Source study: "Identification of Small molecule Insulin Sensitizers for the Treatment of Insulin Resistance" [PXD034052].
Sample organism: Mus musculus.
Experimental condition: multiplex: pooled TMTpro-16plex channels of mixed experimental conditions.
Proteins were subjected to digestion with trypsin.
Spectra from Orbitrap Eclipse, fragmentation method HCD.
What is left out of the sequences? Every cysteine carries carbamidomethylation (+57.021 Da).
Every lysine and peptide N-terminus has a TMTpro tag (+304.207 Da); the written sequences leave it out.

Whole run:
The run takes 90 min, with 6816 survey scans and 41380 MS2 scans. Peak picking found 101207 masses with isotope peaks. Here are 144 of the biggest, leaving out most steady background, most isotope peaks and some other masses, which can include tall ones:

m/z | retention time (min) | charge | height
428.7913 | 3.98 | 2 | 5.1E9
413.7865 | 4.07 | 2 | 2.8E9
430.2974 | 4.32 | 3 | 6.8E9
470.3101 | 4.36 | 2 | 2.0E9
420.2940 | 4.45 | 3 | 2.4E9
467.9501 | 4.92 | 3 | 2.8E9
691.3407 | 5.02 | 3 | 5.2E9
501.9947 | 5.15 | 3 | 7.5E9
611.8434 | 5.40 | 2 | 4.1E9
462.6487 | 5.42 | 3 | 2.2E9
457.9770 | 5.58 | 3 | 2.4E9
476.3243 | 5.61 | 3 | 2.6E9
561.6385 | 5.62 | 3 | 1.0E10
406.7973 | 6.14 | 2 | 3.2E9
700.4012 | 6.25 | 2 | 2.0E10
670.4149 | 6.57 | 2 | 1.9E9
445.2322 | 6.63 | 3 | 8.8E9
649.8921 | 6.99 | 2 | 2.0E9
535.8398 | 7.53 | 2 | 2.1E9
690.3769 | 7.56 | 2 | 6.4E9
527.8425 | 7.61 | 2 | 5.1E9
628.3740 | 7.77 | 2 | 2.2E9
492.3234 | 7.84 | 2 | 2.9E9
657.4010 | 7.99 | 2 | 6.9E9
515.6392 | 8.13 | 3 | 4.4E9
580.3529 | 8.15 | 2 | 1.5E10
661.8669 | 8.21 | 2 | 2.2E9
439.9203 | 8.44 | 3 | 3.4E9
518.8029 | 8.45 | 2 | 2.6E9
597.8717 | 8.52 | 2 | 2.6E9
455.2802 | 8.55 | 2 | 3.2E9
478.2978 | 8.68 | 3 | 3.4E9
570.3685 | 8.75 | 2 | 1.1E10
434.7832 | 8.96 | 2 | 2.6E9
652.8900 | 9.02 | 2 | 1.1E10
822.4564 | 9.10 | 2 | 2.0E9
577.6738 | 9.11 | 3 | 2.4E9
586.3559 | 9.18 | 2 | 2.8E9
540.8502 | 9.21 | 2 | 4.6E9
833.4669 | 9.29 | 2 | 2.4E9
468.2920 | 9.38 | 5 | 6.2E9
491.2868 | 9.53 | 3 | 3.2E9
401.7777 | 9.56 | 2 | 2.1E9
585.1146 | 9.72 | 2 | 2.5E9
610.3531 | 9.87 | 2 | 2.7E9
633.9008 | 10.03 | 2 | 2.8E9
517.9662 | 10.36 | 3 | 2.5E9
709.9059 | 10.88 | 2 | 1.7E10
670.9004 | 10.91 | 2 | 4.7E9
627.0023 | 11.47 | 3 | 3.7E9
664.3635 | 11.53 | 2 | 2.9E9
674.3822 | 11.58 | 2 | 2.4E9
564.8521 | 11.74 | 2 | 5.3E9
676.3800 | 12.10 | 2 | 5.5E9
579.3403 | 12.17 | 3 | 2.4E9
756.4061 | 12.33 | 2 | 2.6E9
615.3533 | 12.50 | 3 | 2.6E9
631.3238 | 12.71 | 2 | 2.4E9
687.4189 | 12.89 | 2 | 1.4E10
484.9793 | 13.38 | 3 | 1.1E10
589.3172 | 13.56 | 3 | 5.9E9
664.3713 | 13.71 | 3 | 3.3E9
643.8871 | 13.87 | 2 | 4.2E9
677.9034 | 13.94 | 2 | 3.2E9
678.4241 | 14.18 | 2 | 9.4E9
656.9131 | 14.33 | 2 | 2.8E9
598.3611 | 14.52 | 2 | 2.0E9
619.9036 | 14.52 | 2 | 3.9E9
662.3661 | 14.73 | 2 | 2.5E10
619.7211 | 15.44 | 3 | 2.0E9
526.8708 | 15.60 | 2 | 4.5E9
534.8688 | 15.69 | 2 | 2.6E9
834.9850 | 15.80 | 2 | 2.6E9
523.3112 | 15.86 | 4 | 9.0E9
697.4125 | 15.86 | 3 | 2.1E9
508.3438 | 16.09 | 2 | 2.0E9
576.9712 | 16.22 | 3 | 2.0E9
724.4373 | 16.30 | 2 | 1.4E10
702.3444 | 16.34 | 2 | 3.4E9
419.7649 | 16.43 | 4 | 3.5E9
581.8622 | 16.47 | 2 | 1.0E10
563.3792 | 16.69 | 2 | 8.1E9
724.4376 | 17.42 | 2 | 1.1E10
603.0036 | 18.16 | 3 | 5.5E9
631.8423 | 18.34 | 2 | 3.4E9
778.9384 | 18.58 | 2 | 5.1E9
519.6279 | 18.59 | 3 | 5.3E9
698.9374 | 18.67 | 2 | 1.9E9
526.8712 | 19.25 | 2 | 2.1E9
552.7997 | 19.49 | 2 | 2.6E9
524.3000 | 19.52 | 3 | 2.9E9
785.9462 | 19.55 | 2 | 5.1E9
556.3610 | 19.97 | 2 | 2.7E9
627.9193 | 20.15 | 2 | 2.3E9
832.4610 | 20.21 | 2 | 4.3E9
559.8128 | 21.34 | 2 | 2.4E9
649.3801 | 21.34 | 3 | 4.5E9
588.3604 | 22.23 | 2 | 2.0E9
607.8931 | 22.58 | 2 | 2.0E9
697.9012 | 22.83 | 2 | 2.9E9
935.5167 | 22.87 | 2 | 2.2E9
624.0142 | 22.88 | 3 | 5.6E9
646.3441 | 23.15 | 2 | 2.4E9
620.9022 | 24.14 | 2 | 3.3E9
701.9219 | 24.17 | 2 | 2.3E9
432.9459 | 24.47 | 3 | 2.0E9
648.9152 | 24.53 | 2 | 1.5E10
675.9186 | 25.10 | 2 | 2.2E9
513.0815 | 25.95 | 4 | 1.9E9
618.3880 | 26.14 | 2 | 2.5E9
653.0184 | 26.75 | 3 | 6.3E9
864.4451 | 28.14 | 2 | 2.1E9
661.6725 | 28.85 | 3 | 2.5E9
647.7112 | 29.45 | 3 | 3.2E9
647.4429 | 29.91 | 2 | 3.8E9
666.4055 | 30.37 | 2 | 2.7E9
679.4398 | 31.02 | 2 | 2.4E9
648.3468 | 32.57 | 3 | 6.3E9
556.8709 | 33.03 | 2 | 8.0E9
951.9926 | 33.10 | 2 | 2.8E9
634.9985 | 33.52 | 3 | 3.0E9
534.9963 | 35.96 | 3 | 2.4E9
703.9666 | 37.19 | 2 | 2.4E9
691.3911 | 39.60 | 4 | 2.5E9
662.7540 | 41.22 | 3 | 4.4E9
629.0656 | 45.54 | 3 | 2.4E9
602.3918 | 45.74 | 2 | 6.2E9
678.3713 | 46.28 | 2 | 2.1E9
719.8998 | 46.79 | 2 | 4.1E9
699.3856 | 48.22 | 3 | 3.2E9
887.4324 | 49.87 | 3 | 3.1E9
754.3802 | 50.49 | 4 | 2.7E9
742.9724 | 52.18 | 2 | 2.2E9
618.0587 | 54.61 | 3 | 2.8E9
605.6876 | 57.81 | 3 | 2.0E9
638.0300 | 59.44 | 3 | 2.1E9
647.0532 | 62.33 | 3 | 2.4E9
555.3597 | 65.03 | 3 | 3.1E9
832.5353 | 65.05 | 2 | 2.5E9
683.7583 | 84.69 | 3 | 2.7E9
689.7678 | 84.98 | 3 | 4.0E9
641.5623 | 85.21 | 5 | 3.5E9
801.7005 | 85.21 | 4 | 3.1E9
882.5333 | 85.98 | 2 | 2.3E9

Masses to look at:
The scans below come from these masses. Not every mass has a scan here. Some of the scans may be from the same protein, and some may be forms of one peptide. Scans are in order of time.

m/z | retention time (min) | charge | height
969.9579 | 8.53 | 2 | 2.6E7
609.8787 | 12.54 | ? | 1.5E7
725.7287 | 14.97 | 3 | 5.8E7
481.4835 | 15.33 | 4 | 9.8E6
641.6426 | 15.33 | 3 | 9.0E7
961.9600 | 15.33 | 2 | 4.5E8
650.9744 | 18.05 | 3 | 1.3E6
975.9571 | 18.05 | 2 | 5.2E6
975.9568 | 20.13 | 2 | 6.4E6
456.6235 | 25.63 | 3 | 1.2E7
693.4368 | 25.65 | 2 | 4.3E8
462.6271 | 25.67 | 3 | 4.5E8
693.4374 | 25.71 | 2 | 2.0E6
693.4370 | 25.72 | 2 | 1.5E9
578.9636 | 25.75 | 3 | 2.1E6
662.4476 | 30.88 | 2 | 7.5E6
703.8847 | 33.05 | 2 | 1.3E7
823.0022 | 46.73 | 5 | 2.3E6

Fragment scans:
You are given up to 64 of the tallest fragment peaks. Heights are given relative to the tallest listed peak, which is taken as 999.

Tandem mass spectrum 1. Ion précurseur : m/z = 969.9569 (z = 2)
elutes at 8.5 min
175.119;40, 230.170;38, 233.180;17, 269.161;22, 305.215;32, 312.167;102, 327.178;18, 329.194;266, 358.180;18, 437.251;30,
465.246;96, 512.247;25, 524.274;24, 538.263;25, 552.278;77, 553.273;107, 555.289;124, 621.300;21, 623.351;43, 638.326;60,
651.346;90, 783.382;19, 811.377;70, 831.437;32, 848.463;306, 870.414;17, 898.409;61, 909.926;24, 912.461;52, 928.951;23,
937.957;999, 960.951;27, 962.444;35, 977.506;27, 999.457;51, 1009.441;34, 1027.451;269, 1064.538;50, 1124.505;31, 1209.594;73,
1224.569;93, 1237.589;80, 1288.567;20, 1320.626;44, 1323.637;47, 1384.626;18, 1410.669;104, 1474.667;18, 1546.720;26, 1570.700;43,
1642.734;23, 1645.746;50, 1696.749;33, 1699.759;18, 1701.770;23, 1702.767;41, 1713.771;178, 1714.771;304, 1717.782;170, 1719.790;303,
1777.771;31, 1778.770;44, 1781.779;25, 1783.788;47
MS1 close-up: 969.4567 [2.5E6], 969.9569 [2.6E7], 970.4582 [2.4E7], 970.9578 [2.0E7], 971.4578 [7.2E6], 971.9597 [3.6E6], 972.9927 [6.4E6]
Peptide: CSVCSEPIM[+15.9949]PEPGR - 99%
From: Zyxin (Zyx, Q62523)
Ion assignments: 175.12 y1; 329.19 y3; 555.29 y5; 912.46 y8; 1288.57 y11; 1474.67 y13; 465.25 b1; 552.28 b2; 651.35 b3; 811.38 b4; 898.41 b5; 1027.45 b6; 1124.51 b7; 1237.59 b8; 1384.63 b9; 312.17 y3-NH3; 538.26 y5-NH3; 638.33 y6-CH4SO; 848.46 y8-CH4SO; 977.51 y9-CH4SO; 512.25 y9-H2O^2+; 1064.54 y10-CH4SO; 1224.57 y11-CH4SO; 1323.64 y12-CH4SO; 1410.67 y13-CH4SO; 1009.44 b6-H2O; 1320.63 b9-CH4SO; 1546.72 b11-CH4SO; 437.25 a1; 623.35 a3; 783.38 a4; 870.41 a5; 999.46 a6; 1209.59 a8; 937.96 precursor-CH4SO^2+; 960.95 precursor-H2O^2+; 358.18 PIM[+15.9949] internal; 305.22 cleaved tag

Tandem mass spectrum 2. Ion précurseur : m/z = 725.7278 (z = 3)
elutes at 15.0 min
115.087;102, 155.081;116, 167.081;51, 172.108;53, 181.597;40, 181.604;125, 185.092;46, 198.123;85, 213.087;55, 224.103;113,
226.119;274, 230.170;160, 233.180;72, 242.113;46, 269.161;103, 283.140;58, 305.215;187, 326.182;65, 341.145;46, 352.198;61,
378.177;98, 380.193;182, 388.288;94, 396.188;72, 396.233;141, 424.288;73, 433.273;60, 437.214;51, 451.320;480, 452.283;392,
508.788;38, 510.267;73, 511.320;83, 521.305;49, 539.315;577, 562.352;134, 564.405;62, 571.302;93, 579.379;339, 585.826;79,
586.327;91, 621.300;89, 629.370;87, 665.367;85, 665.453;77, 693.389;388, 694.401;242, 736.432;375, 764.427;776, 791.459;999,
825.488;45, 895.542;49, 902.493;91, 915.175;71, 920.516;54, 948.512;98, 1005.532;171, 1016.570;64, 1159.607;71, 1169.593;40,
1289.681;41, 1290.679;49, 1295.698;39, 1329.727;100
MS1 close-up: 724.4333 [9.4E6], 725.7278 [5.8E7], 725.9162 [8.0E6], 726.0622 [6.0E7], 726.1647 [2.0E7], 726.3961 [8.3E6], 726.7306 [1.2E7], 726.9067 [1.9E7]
Peptide: FSPGAPSGPGPQPN[+0.9840]QK - 99%
From: Zyxin (Zyx, Q62523)
Ion assignments: 451.32 y1; 579.38 y2; 694.40 y3; 791.46 y4; 396.23 y4^2+; 1016.57 y6; 508.79 y6^2+; 585.83 y8^2+; 452.28 b1; 539.32 b2; 693.39 b4; 764.43 b5; 948.51 b7; 1005.53 b8; 1159.61 b10; 562.35 y2-NH3; 902.49 y5-NH3; 521.31 b2-H2O; 424.29 a1; 511.32 a2; 736.43 a5; 920.52 a7; 155.08 PG internal; 167.08 SP-H2O internal; 185.09 SP internal; 198.12 PQ-CO internal; 213.09 PN[+0.9840] internal; 224.10 SPG-H2O internal; 226.12 PQ internal; 242.11 SPG internal; 283.14 GPQ internal; 341.15 QPN[+0.9840] internal; 380.19 PGPQ internal; 396.19 PSGPG internal; 305.22 cleaved tag; 586.33 y8^2+ isotope

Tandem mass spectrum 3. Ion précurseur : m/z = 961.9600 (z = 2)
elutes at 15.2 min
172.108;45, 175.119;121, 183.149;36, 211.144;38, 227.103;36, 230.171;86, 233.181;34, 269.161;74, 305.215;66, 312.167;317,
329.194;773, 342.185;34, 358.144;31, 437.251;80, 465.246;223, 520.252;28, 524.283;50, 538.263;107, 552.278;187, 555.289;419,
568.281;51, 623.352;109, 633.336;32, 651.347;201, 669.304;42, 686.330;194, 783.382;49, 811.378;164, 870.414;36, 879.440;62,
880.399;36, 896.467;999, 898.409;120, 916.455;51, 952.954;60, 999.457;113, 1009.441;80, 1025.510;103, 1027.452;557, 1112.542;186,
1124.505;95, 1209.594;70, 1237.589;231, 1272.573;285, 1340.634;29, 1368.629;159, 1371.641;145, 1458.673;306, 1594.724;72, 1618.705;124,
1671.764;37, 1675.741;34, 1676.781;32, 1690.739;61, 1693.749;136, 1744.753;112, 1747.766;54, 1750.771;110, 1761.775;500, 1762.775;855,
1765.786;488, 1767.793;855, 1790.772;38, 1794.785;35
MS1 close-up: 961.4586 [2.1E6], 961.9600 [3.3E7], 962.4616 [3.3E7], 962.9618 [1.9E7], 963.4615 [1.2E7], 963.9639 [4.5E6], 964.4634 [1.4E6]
Relative to scan 1, this peptide measures about 15.99 Da lighter. Recurring here: scan 1's b4, b5, b6, b7, b8, y1, y3 and y5. Shifted by that mass: scan 1's b9 to 1368.63, y8 to 896.47, y11 to 1272.57, y13 to 1458.67.
Peptide: CSVCSEPIMPEPGR - 99%
From: Zyxin (Zyx, Q62523)
Ion assignments: 175.12 y1; 329.19 y3; 555.29 y5; 686.33 y6; 896.47 y8; 1025.51 y9; 1112.54 y10; 1272.57 y11; 1371.64 y12; 1458.67 y13; 465.25 b1; 552.28 b2; 651.35 b3; 811.38 b4; 898.41 b5; 1027.45 b6; 1124.51 b7; 1237.59 b8; 1368.63 b9; 1594.72 b11; 312.17 y3-NH3; 538.26 y5-NH3; 669.30 y6-NH3; 879.44 y8-NH3; 633.34 b3-H2O; 880.40 b5-H2O; 1009.44 b6-H2O; 437.25 a1; 524.28 a2; 623.35 a3; 783.38 a4; 870.41 a5; 999.46 a6; 1209.59 a8; 1340.63 a9; 952.95 precursor-H2O^2+; 183.15 PI-CO internal; 211.14 PI internal; 227.10 EP internal; 342.19 PIM internal; 358.14 MPE internal; 568.28 PIMPE internal; 305.22 cleaved tag

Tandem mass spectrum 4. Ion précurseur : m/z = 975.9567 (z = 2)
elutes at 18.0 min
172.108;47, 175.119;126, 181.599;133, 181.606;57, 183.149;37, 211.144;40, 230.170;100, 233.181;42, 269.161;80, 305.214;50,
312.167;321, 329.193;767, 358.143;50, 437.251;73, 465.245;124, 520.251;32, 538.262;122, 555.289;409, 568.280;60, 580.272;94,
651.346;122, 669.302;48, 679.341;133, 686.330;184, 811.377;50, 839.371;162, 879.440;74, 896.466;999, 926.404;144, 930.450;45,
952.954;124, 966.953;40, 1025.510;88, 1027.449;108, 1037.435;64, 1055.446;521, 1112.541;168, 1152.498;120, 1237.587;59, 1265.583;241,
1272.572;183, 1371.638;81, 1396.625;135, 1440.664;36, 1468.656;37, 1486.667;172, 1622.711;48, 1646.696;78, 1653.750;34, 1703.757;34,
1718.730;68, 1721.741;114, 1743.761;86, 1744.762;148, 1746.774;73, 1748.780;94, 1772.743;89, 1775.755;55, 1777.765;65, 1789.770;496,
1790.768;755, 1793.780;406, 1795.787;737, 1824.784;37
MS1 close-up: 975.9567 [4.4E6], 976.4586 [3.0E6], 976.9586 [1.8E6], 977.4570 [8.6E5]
Against scan 3, this peptide measures about 27.99 Da heavier. The peaks in common include that scan's y3, y5, y6, y8, y9, y10, y11 and y12. Shifted by that mass: scan 3's b2 to 580.27, b3 to 679.34, b4 to 839.37, b5 to 926.40, b6 to 1055.45.
Peptide: CS[+27.9949]VCSEPIMPEPGR - 90%
From: Zyxin (Zyx, Q62523)
Ion assignments: 175.12 y1; 329.19 y3; 555.29 y5; 686.33 y6; 896.47 y8; 1025.51 y9; 1112.54 y10; 1272.57 y11; 1371.64 y12; 1486.67 y13; 465.25 b1; 580.27 b2; 679.34 b3; 839.37 b4; 926.40 b5; 1055.45 b6; 1152.50 b7; 1265.58 b8; 1396.63 b9; 1622.71 b11; 312.17 y3-NH3; 538.26 y5-NH3; 669.30 y6-NH3; 879.44 y8-NH3; 1468.66 y13-H2O; 1037.44 b6-H2O; 437.25 a1; 651.35 a3; 811.38 a4; 1027.45 a6; 1237.59 a8; 966.95 precursor-H2O^2+; 183.15 PI-CO internal; 211.14 PI internal; 358.14 MPE internal; 568.28 PIMPE internal; 305.21 cleaved tag

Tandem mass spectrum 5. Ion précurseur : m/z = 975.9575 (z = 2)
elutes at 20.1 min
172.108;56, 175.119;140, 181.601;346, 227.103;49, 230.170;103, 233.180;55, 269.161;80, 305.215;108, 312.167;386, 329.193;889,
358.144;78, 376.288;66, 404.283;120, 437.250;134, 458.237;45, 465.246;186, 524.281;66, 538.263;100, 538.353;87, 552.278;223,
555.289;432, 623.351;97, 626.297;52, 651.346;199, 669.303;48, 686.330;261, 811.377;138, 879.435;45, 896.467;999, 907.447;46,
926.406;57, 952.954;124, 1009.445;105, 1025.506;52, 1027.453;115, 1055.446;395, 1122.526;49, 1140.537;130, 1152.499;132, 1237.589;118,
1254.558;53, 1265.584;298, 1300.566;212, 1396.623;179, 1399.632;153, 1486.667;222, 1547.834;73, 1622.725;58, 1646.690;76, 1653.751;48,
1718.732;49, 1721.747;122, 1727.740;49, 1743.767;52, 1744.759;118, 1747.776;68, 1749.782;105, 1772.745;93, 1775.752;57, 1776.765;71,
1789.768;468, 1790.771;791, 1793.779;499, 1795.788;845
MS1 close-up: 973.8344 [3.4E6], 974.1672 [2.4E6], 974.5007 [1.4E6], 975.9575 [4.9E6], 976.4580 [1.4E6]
The same precursor as scan 4, but 2 min later. A modification may sit on another residue here, which would move the fragments between the two sites. Recurring here: scan 4's b11, y1, y3, y5, y6, y8, y9 and y13.
Peptide: CSVCS[+27.9949]EPIMPEPGR - 90%
From: Zyxin (Zyx, Q62523)
Ion assignments: 175.12 y1; 329.19 y3; 458.24 y4; 555.29 y5; 686.33 y6; 896.47 y8; 1025.51 y9; 1140.54 y10; 1300.57 y11; 1399.63 y12; 1486.67 y13; 465.25 b1; 552.28 b2; 651.35 b3; 811.38 b4; 926.41 b5; 1055.45 b6; 1152.50 b7; 1265.58 b8; 1396.62 b9; 1622.73 b11; 312.17 y3-NH3; 538.26 y5-NH3; 669.30 y6-NH3; 879.44 y8-NH3; 1122.53 y10-H2O; 437.25 a1; 524.28 a2; 623.35 a3; 1027.45 a6; 1237.59 a8; 227.10 EP internal; 358.14 MPE internal; 305.22 cleaved tag

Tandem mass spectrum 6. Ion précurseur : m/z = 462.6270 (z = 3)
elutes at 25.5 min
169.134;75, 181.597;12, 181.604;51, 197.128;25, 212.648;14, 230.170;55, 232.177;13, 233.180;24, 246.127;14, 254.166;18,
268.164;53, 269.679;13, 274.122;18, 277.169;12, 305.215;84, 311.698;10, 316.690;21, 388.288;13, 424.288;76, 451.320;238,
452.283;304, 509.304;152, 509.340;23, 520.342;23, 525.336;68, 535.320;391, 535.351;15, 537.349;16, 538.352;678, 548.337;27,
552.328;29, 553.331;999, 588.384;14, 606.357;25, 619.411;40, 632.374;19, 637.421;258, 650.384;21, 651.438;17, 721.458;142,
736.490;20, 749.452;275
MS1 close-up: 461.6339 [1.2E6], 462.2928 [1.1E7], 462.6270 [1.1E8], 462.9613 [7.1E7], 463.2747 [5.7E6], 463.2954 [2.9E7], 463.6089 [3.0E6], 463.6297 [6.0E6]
Peptide: FTPVVSK - 98%
From: Zyxin (Zyx, Q62523)
Ion assignments: 451.32 y1; 538.35 y2; 269.68 y2^2+; 637.42 y3; 736.49 y4; 452.28 b1; 553.33 b2; 650.38 b3; 749.45 b4; 520.34 y2-H2O; 619.41 y3-H2O; 535.32 b2-H2O; 632.37 b3-H2O; 424.29 a1; 525.34 a2; 721.46 a4; 169.13 PV-CO internal; 197.13 PV internal; 305.22 cleaved tag

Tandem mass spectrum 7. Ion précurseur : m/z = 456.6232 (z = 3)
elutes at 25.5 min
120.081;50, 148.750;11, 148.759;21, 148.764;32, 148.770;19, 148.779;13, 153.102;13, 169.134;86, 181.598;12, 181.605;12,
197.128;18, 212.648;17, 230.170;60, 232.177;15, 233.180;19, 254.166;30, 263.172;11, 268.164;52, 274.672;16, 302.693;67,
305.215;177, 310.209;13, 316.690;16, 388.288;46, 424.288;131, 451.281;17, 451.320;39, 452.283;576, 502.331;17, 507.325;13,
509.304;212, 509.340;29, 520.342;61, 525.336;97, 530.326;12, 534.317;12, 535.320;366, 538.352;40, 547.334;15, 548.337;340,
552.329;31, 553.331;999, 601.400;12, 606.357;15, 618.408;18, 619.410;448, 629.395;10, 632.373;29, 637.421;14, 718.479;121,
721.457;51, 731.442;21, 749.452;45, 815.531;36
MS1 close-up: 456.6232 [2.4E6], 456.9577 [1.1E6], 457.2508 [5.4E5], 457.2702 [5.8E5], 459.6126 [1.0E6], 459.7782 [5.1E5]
Compared with scan 6, this peptide measures about 18.01 Da lighter. Recurring here: that scan's b1, b2, b4 and y1. Moved by the same mass: scan 6's y2 to 520.34, y3 to 619.41, y4 to 718.48.
Peptide: FTPVVS[-18.0106]K - 90%
From: Zyxin (Zyx, Q62523)
Ion assignments: 451.32 y1; 520.34 y2; 619.41 y3; 310.21 y3^2+; 718.48 y4; 815.53 y5; 452.28 b1; 553.33 b2; 749.45 b4; 502.33 y2-H2O; 601.40 y3-H2O; 535.32 b2-H2O; 632.37 b3-H2O; 731.44 b4-H2O; 424.29 a1; 525.34 a2; 721.46 a4; 169.13 PV-CO internal; 197.13 PV internal; 268.16 VVS[-18.0106] internal; 120.08 Imm-F; 305.22 cleaved tag

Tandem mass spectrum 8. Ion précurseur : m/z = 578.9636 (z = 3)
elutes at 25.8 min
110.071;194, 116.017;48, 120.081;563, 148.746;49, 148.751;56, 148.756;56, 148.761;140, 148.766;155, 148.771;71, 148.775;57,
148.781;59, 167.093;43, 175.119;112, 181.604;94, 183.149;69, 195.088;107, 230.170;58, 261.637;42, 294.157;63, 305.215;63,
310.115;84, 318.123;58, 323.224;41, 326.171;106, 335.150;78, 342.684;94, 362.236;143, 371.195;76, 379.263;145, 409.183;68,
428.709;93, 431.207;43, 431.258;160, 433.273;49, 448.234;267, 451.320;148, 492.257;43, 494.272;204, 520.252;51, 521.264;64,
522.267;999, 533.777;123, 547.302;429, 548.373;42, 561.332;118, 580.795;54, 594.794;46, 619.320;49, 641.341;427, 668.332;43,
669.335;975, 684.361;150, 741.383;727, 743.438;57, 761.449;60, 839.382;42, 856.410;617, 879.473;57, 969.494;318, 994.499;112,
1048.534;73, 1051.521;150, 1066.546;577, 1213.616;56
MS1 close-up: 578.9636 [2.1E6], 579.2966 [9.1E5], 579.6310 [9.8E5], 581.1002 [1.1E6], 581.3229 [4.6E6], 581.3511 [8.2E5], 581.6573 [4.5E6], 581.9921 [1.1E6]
Peptide: GCFPLDGHVLCR - 99%
From: Zyxin (Zyx, Q62523)
Ion assignments: 175.12 y1; 335.15 y2; 448.23 y3; 547.30 y4; 684.36 y5; 342.68 y5^2+; 741.38 y6; 371.20 y6^2+; 856.41 y7; 428.71 y7^2+; 969.49 y8; 1066.55 y9; 533.78 y9^2+; 1213.62 y10; 362.24 b1; 522.27 b2; 669.34 b3; 879.47 b5; 994.50 b6; 1051.52 b7; 594.79 b8^2+; 318.12 y2-NH3; 431.21 y3-NH3; 839.38 y7-NH3; 1048.53 y9-H2O; 494.27 a2; 641.34 a3; 167.09 GH-CO internal; 195.09 GH internal; 294.16 GHV internal; 310.12 DGH internal; 326.17 PLD internal; 409.18 DGHV internal; 520.25 PLDGH internal; 619.32 PLDGHV internal; 110.07 Imm-H; 120.08 Imm-F; 305.22 cleaved tag

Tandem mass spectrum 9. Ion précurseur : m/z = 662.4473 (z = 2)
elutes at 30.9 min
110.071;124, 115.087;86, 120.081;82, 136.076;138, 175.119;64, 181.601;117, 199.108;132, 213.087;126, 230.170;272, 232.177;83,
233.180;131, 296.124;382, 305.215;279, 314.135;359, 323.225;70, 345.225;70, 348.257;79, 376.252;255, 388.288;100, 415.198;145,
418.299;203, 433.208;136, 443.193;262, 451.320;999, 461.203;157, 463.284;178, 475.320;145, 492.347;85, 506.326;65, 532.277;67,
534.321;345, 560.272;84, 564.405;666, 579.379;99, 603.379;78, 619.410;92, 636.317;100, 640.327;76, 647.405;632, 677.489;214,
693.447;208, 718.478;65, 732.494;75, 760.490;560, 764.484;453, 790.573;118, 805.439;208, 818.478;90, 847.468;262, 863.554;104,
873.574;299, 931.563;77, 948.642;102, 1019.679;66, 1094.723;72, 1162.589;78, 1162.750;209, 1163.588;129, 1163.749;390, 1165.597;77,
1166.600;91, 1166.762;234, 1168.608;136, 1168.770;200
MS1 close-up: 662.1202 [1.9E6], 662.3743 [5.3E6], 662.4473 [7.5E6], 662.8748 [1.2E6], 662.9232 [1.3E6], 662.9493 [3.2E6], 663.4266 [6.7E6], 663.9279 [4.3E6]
Peptide: ASALIIK - 99%
From: Large ribosomal subunit protein uL11 (Rpl12, P35979)
Ion assignments: 451.32 y1; 564.41 y2; 677.49 y3; 790.57 y4; 948.64 y6; 376.25 b1; 463.28 b2; 534.32 b3; 647.41 b4; 760.49 b5; 873.57 b6; 348.26 a1; 506.33 a3; 619.41 a4; 732.49 a5; 305.22 cleaved tag

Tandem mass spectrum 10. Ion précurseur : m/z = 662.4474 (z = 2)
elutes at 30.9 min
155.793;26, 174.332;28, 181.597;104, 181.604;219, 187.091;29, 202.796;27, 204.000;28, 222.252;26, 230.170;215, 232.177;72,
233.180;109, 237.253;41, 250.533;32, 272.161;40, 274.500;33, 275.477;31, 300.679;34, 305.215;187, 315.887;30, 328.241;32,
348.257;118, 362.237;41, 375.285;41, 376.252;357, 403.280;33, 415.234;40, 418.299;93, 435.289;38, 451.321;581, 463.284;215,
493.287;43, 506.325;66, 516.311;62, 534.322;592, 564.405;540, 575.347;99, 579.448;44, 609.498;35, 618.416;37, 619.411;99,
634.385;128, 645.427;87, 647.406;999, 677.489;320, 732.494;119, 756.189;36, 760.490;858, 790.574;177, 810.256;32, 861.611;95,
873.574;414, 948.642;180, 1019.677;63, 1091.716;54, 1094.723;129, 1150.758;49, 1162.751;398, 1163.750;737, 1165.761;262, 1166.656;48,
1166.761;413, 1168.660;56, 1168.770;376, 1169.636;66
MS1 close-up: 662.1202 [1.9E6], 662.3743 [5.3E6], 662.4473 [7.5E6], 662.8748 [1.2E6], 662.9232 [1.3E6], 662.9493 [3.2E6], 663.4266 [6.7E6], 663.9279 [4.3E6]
Same precursor as scan 9 and at about the same time. The peaks in common include that scan's b4, b5, b6, y1, y2, y3, y4 and y6.
Peptide: ASALIIK - 99%
From: Large ribosomal subunit protein uL11 (Rpl12, P35979)
Ion assignments: 451.32 y1; 564.41 y2; 677.49 y3; 790.57 y4; 861.61 y5; 948.64 y6; 376.25 b1; 463.28 b2; 534.32 b3; 647.41 b4; 760.49 b5; 873.57 b6; 516.31 b3-H2O; 348.26 a1; 435.29 a2; 506.33 a3; 619.41 a4; 732.49 a5; 272.16 SAL internal; 305.22 cleaved tag

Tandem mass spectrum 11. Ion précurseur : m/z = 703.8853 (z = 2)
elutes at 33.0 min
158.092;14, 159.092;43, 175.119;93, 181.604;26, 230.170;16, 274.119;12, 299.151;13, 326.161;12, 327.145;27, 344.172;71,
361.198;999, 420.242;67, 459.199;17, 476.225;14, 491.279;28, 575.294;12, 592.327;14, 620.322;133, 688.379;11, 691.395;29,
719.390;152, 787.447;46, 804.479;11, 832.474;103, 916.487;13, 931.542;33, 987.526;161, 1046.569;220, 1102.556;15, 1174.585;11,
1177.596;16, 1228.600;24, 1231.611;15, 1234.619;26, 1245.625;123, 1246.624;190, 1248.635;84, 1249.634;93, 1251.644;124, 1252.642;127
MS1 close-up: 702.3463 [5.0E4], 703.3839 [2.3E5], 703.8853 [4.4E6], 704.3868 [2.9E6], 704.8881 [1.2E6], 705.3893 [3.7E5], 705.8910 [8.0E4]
Peptide: DAEVIVDWR - 99%
From: TBC1 domain family member 15 (Tbc1d15, Q9CXF4)
Ion assignments: 175.12 y1; 361.20 y2; 476.23 y3; 575.29 y4; 688.38 y5; 787.45 y6; 916.49 y7; 987.53 y8; 420.24 b1; 491.28 b2; 620.32 b3; 719.39 b4; 832.47 b5; 931.54 b6; 1046.57 b7; 158.09 y1-NH3; 344.17 y2-NH3; 459.20 y3-NH3; 592.33 a3; 691.40 a4; 804.48 a5; 159.09 Imm-W

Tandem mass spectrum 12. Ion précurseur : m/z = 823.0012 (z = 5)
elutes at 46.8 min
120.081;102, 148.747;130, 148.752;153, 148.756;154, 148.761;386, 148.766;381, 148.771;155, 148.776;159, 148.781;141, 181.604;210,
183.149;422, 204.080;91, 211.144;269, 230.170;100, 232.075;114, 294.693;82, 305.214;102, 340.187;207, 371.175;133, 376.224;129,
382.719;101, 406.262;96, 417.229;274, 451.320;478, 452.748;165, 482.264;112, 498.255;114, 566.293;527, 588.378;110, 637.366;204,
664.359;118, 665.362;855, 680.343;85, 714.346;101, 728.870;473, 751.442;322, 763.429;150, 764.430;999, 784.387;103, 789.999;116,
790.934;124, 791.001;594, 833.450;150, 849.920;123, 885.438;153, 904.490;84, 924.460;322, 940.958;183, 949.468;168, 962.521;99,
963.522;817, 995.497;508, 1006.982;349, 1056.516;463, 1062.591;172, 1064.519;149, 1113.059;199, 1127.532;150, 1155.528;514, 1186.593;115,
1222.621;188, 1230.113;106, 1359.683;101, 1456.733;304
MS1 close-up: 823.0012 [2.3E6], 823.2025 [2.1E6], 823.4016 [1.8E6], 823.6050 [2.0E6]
Peptide: TCVVCACPLEGTSFIVDQANQPHCVPDYHK - 99%
From: Zyxin (Zyx, Q62523)
Ion assignments: 451.32 y1; 588.38 y2; 294.69 y2^2+; 751.44 y3; 376.22 y3^2+; 963.52 y5; 482.26 y5^2+; 1062.59 y6; 1222.62 y7; 1359.68 y8; 680.34 y8^2+; 1456.73 y9; 728.87 y9^2+; 849.92 y11^2+; 885.44 y12^2+; 949.47 y13^2+; 1006.98 y14^2+; 1056.52 y15^2+; 1113.06 y16^2+; 1186.59 y17^2+; 1230.11 y18^2+; 406.26 b1; 566.29 b2; 665.36 b3; 764.43 b4; 924.46 b5; 995.50 b6; 1155.53 b7; 784.39 y10-NH3^2+; 940.96 y13-NH3^2+; 637.37 a3; 1127.53 a7; 183.15 PL-CO internal; 204.08 CA-CO internal; 211.14 PL internal; 232.08 CA internal; 340.19 PLE internal; 371.18 CPL internal; 498.26 PLEGT internal; 120.08 Imm-F; 305.21 cleaved tag

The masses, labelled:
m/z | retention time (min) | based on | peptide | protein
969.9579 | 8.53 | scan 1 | CSVCSEPIM[+15.9949]PEPGR | Zyx
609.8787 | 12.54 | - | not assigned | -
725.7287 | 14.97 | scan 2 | FSPGAPSGPGPQPN[+0.9840]QK | Zyx
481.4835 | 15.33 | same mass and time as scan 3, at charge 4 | CSVCSEPIMPEPGR | Zyx
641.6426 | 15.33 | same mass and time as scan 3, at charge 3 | CSVCSEPIMPEPGR | Zyx
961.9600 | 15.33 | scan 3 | CSVCSEPIMPEPGR | Zyx
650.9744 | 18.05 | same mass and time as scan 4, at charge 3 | CS[+27.9949]VCSEPIMPEPGR | Zyx
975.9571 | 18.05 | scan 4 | CS[+27.9949]VCSEPIMPEPGR | Zyx
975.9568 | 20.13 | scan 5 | CSVCS[+27.9949]EPIMPEPGR | Zyx
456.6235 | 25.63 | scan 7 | FTPVVS[-18.0106]K | Zyx
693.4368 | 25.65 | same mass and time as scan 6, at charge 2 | FTPVVSK | Zyx
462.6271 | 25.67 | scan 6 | FTPVVSK | Zyx
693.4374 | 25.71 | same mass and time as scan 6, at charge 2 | FTPVVSK | Zyx
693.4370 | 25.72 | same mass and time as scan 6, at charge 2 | FTPVVSK | Zyx
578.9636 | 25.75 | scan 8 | GCFPLDGHVLCR | Zyx
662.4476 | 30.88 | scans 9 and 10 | ASALIIK | Rpl12
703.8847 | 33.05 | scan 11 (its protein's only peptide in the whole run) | DAEVIVDWR | Tbc1d15 (rests on one peptide)
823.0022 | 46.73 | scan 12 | TCVVCACPLEGTSFIVDQANQPHCVPDYHK | Zyx

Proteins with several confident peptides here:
- Scans 1, 2, 3, 4, 5, 6, 7, 8 and 12: 5 peptides of Zyxin (Zyx, Q62523). These scans cover residues 264-286, 461-490, 496-509 and 544-555 of its 564 residues.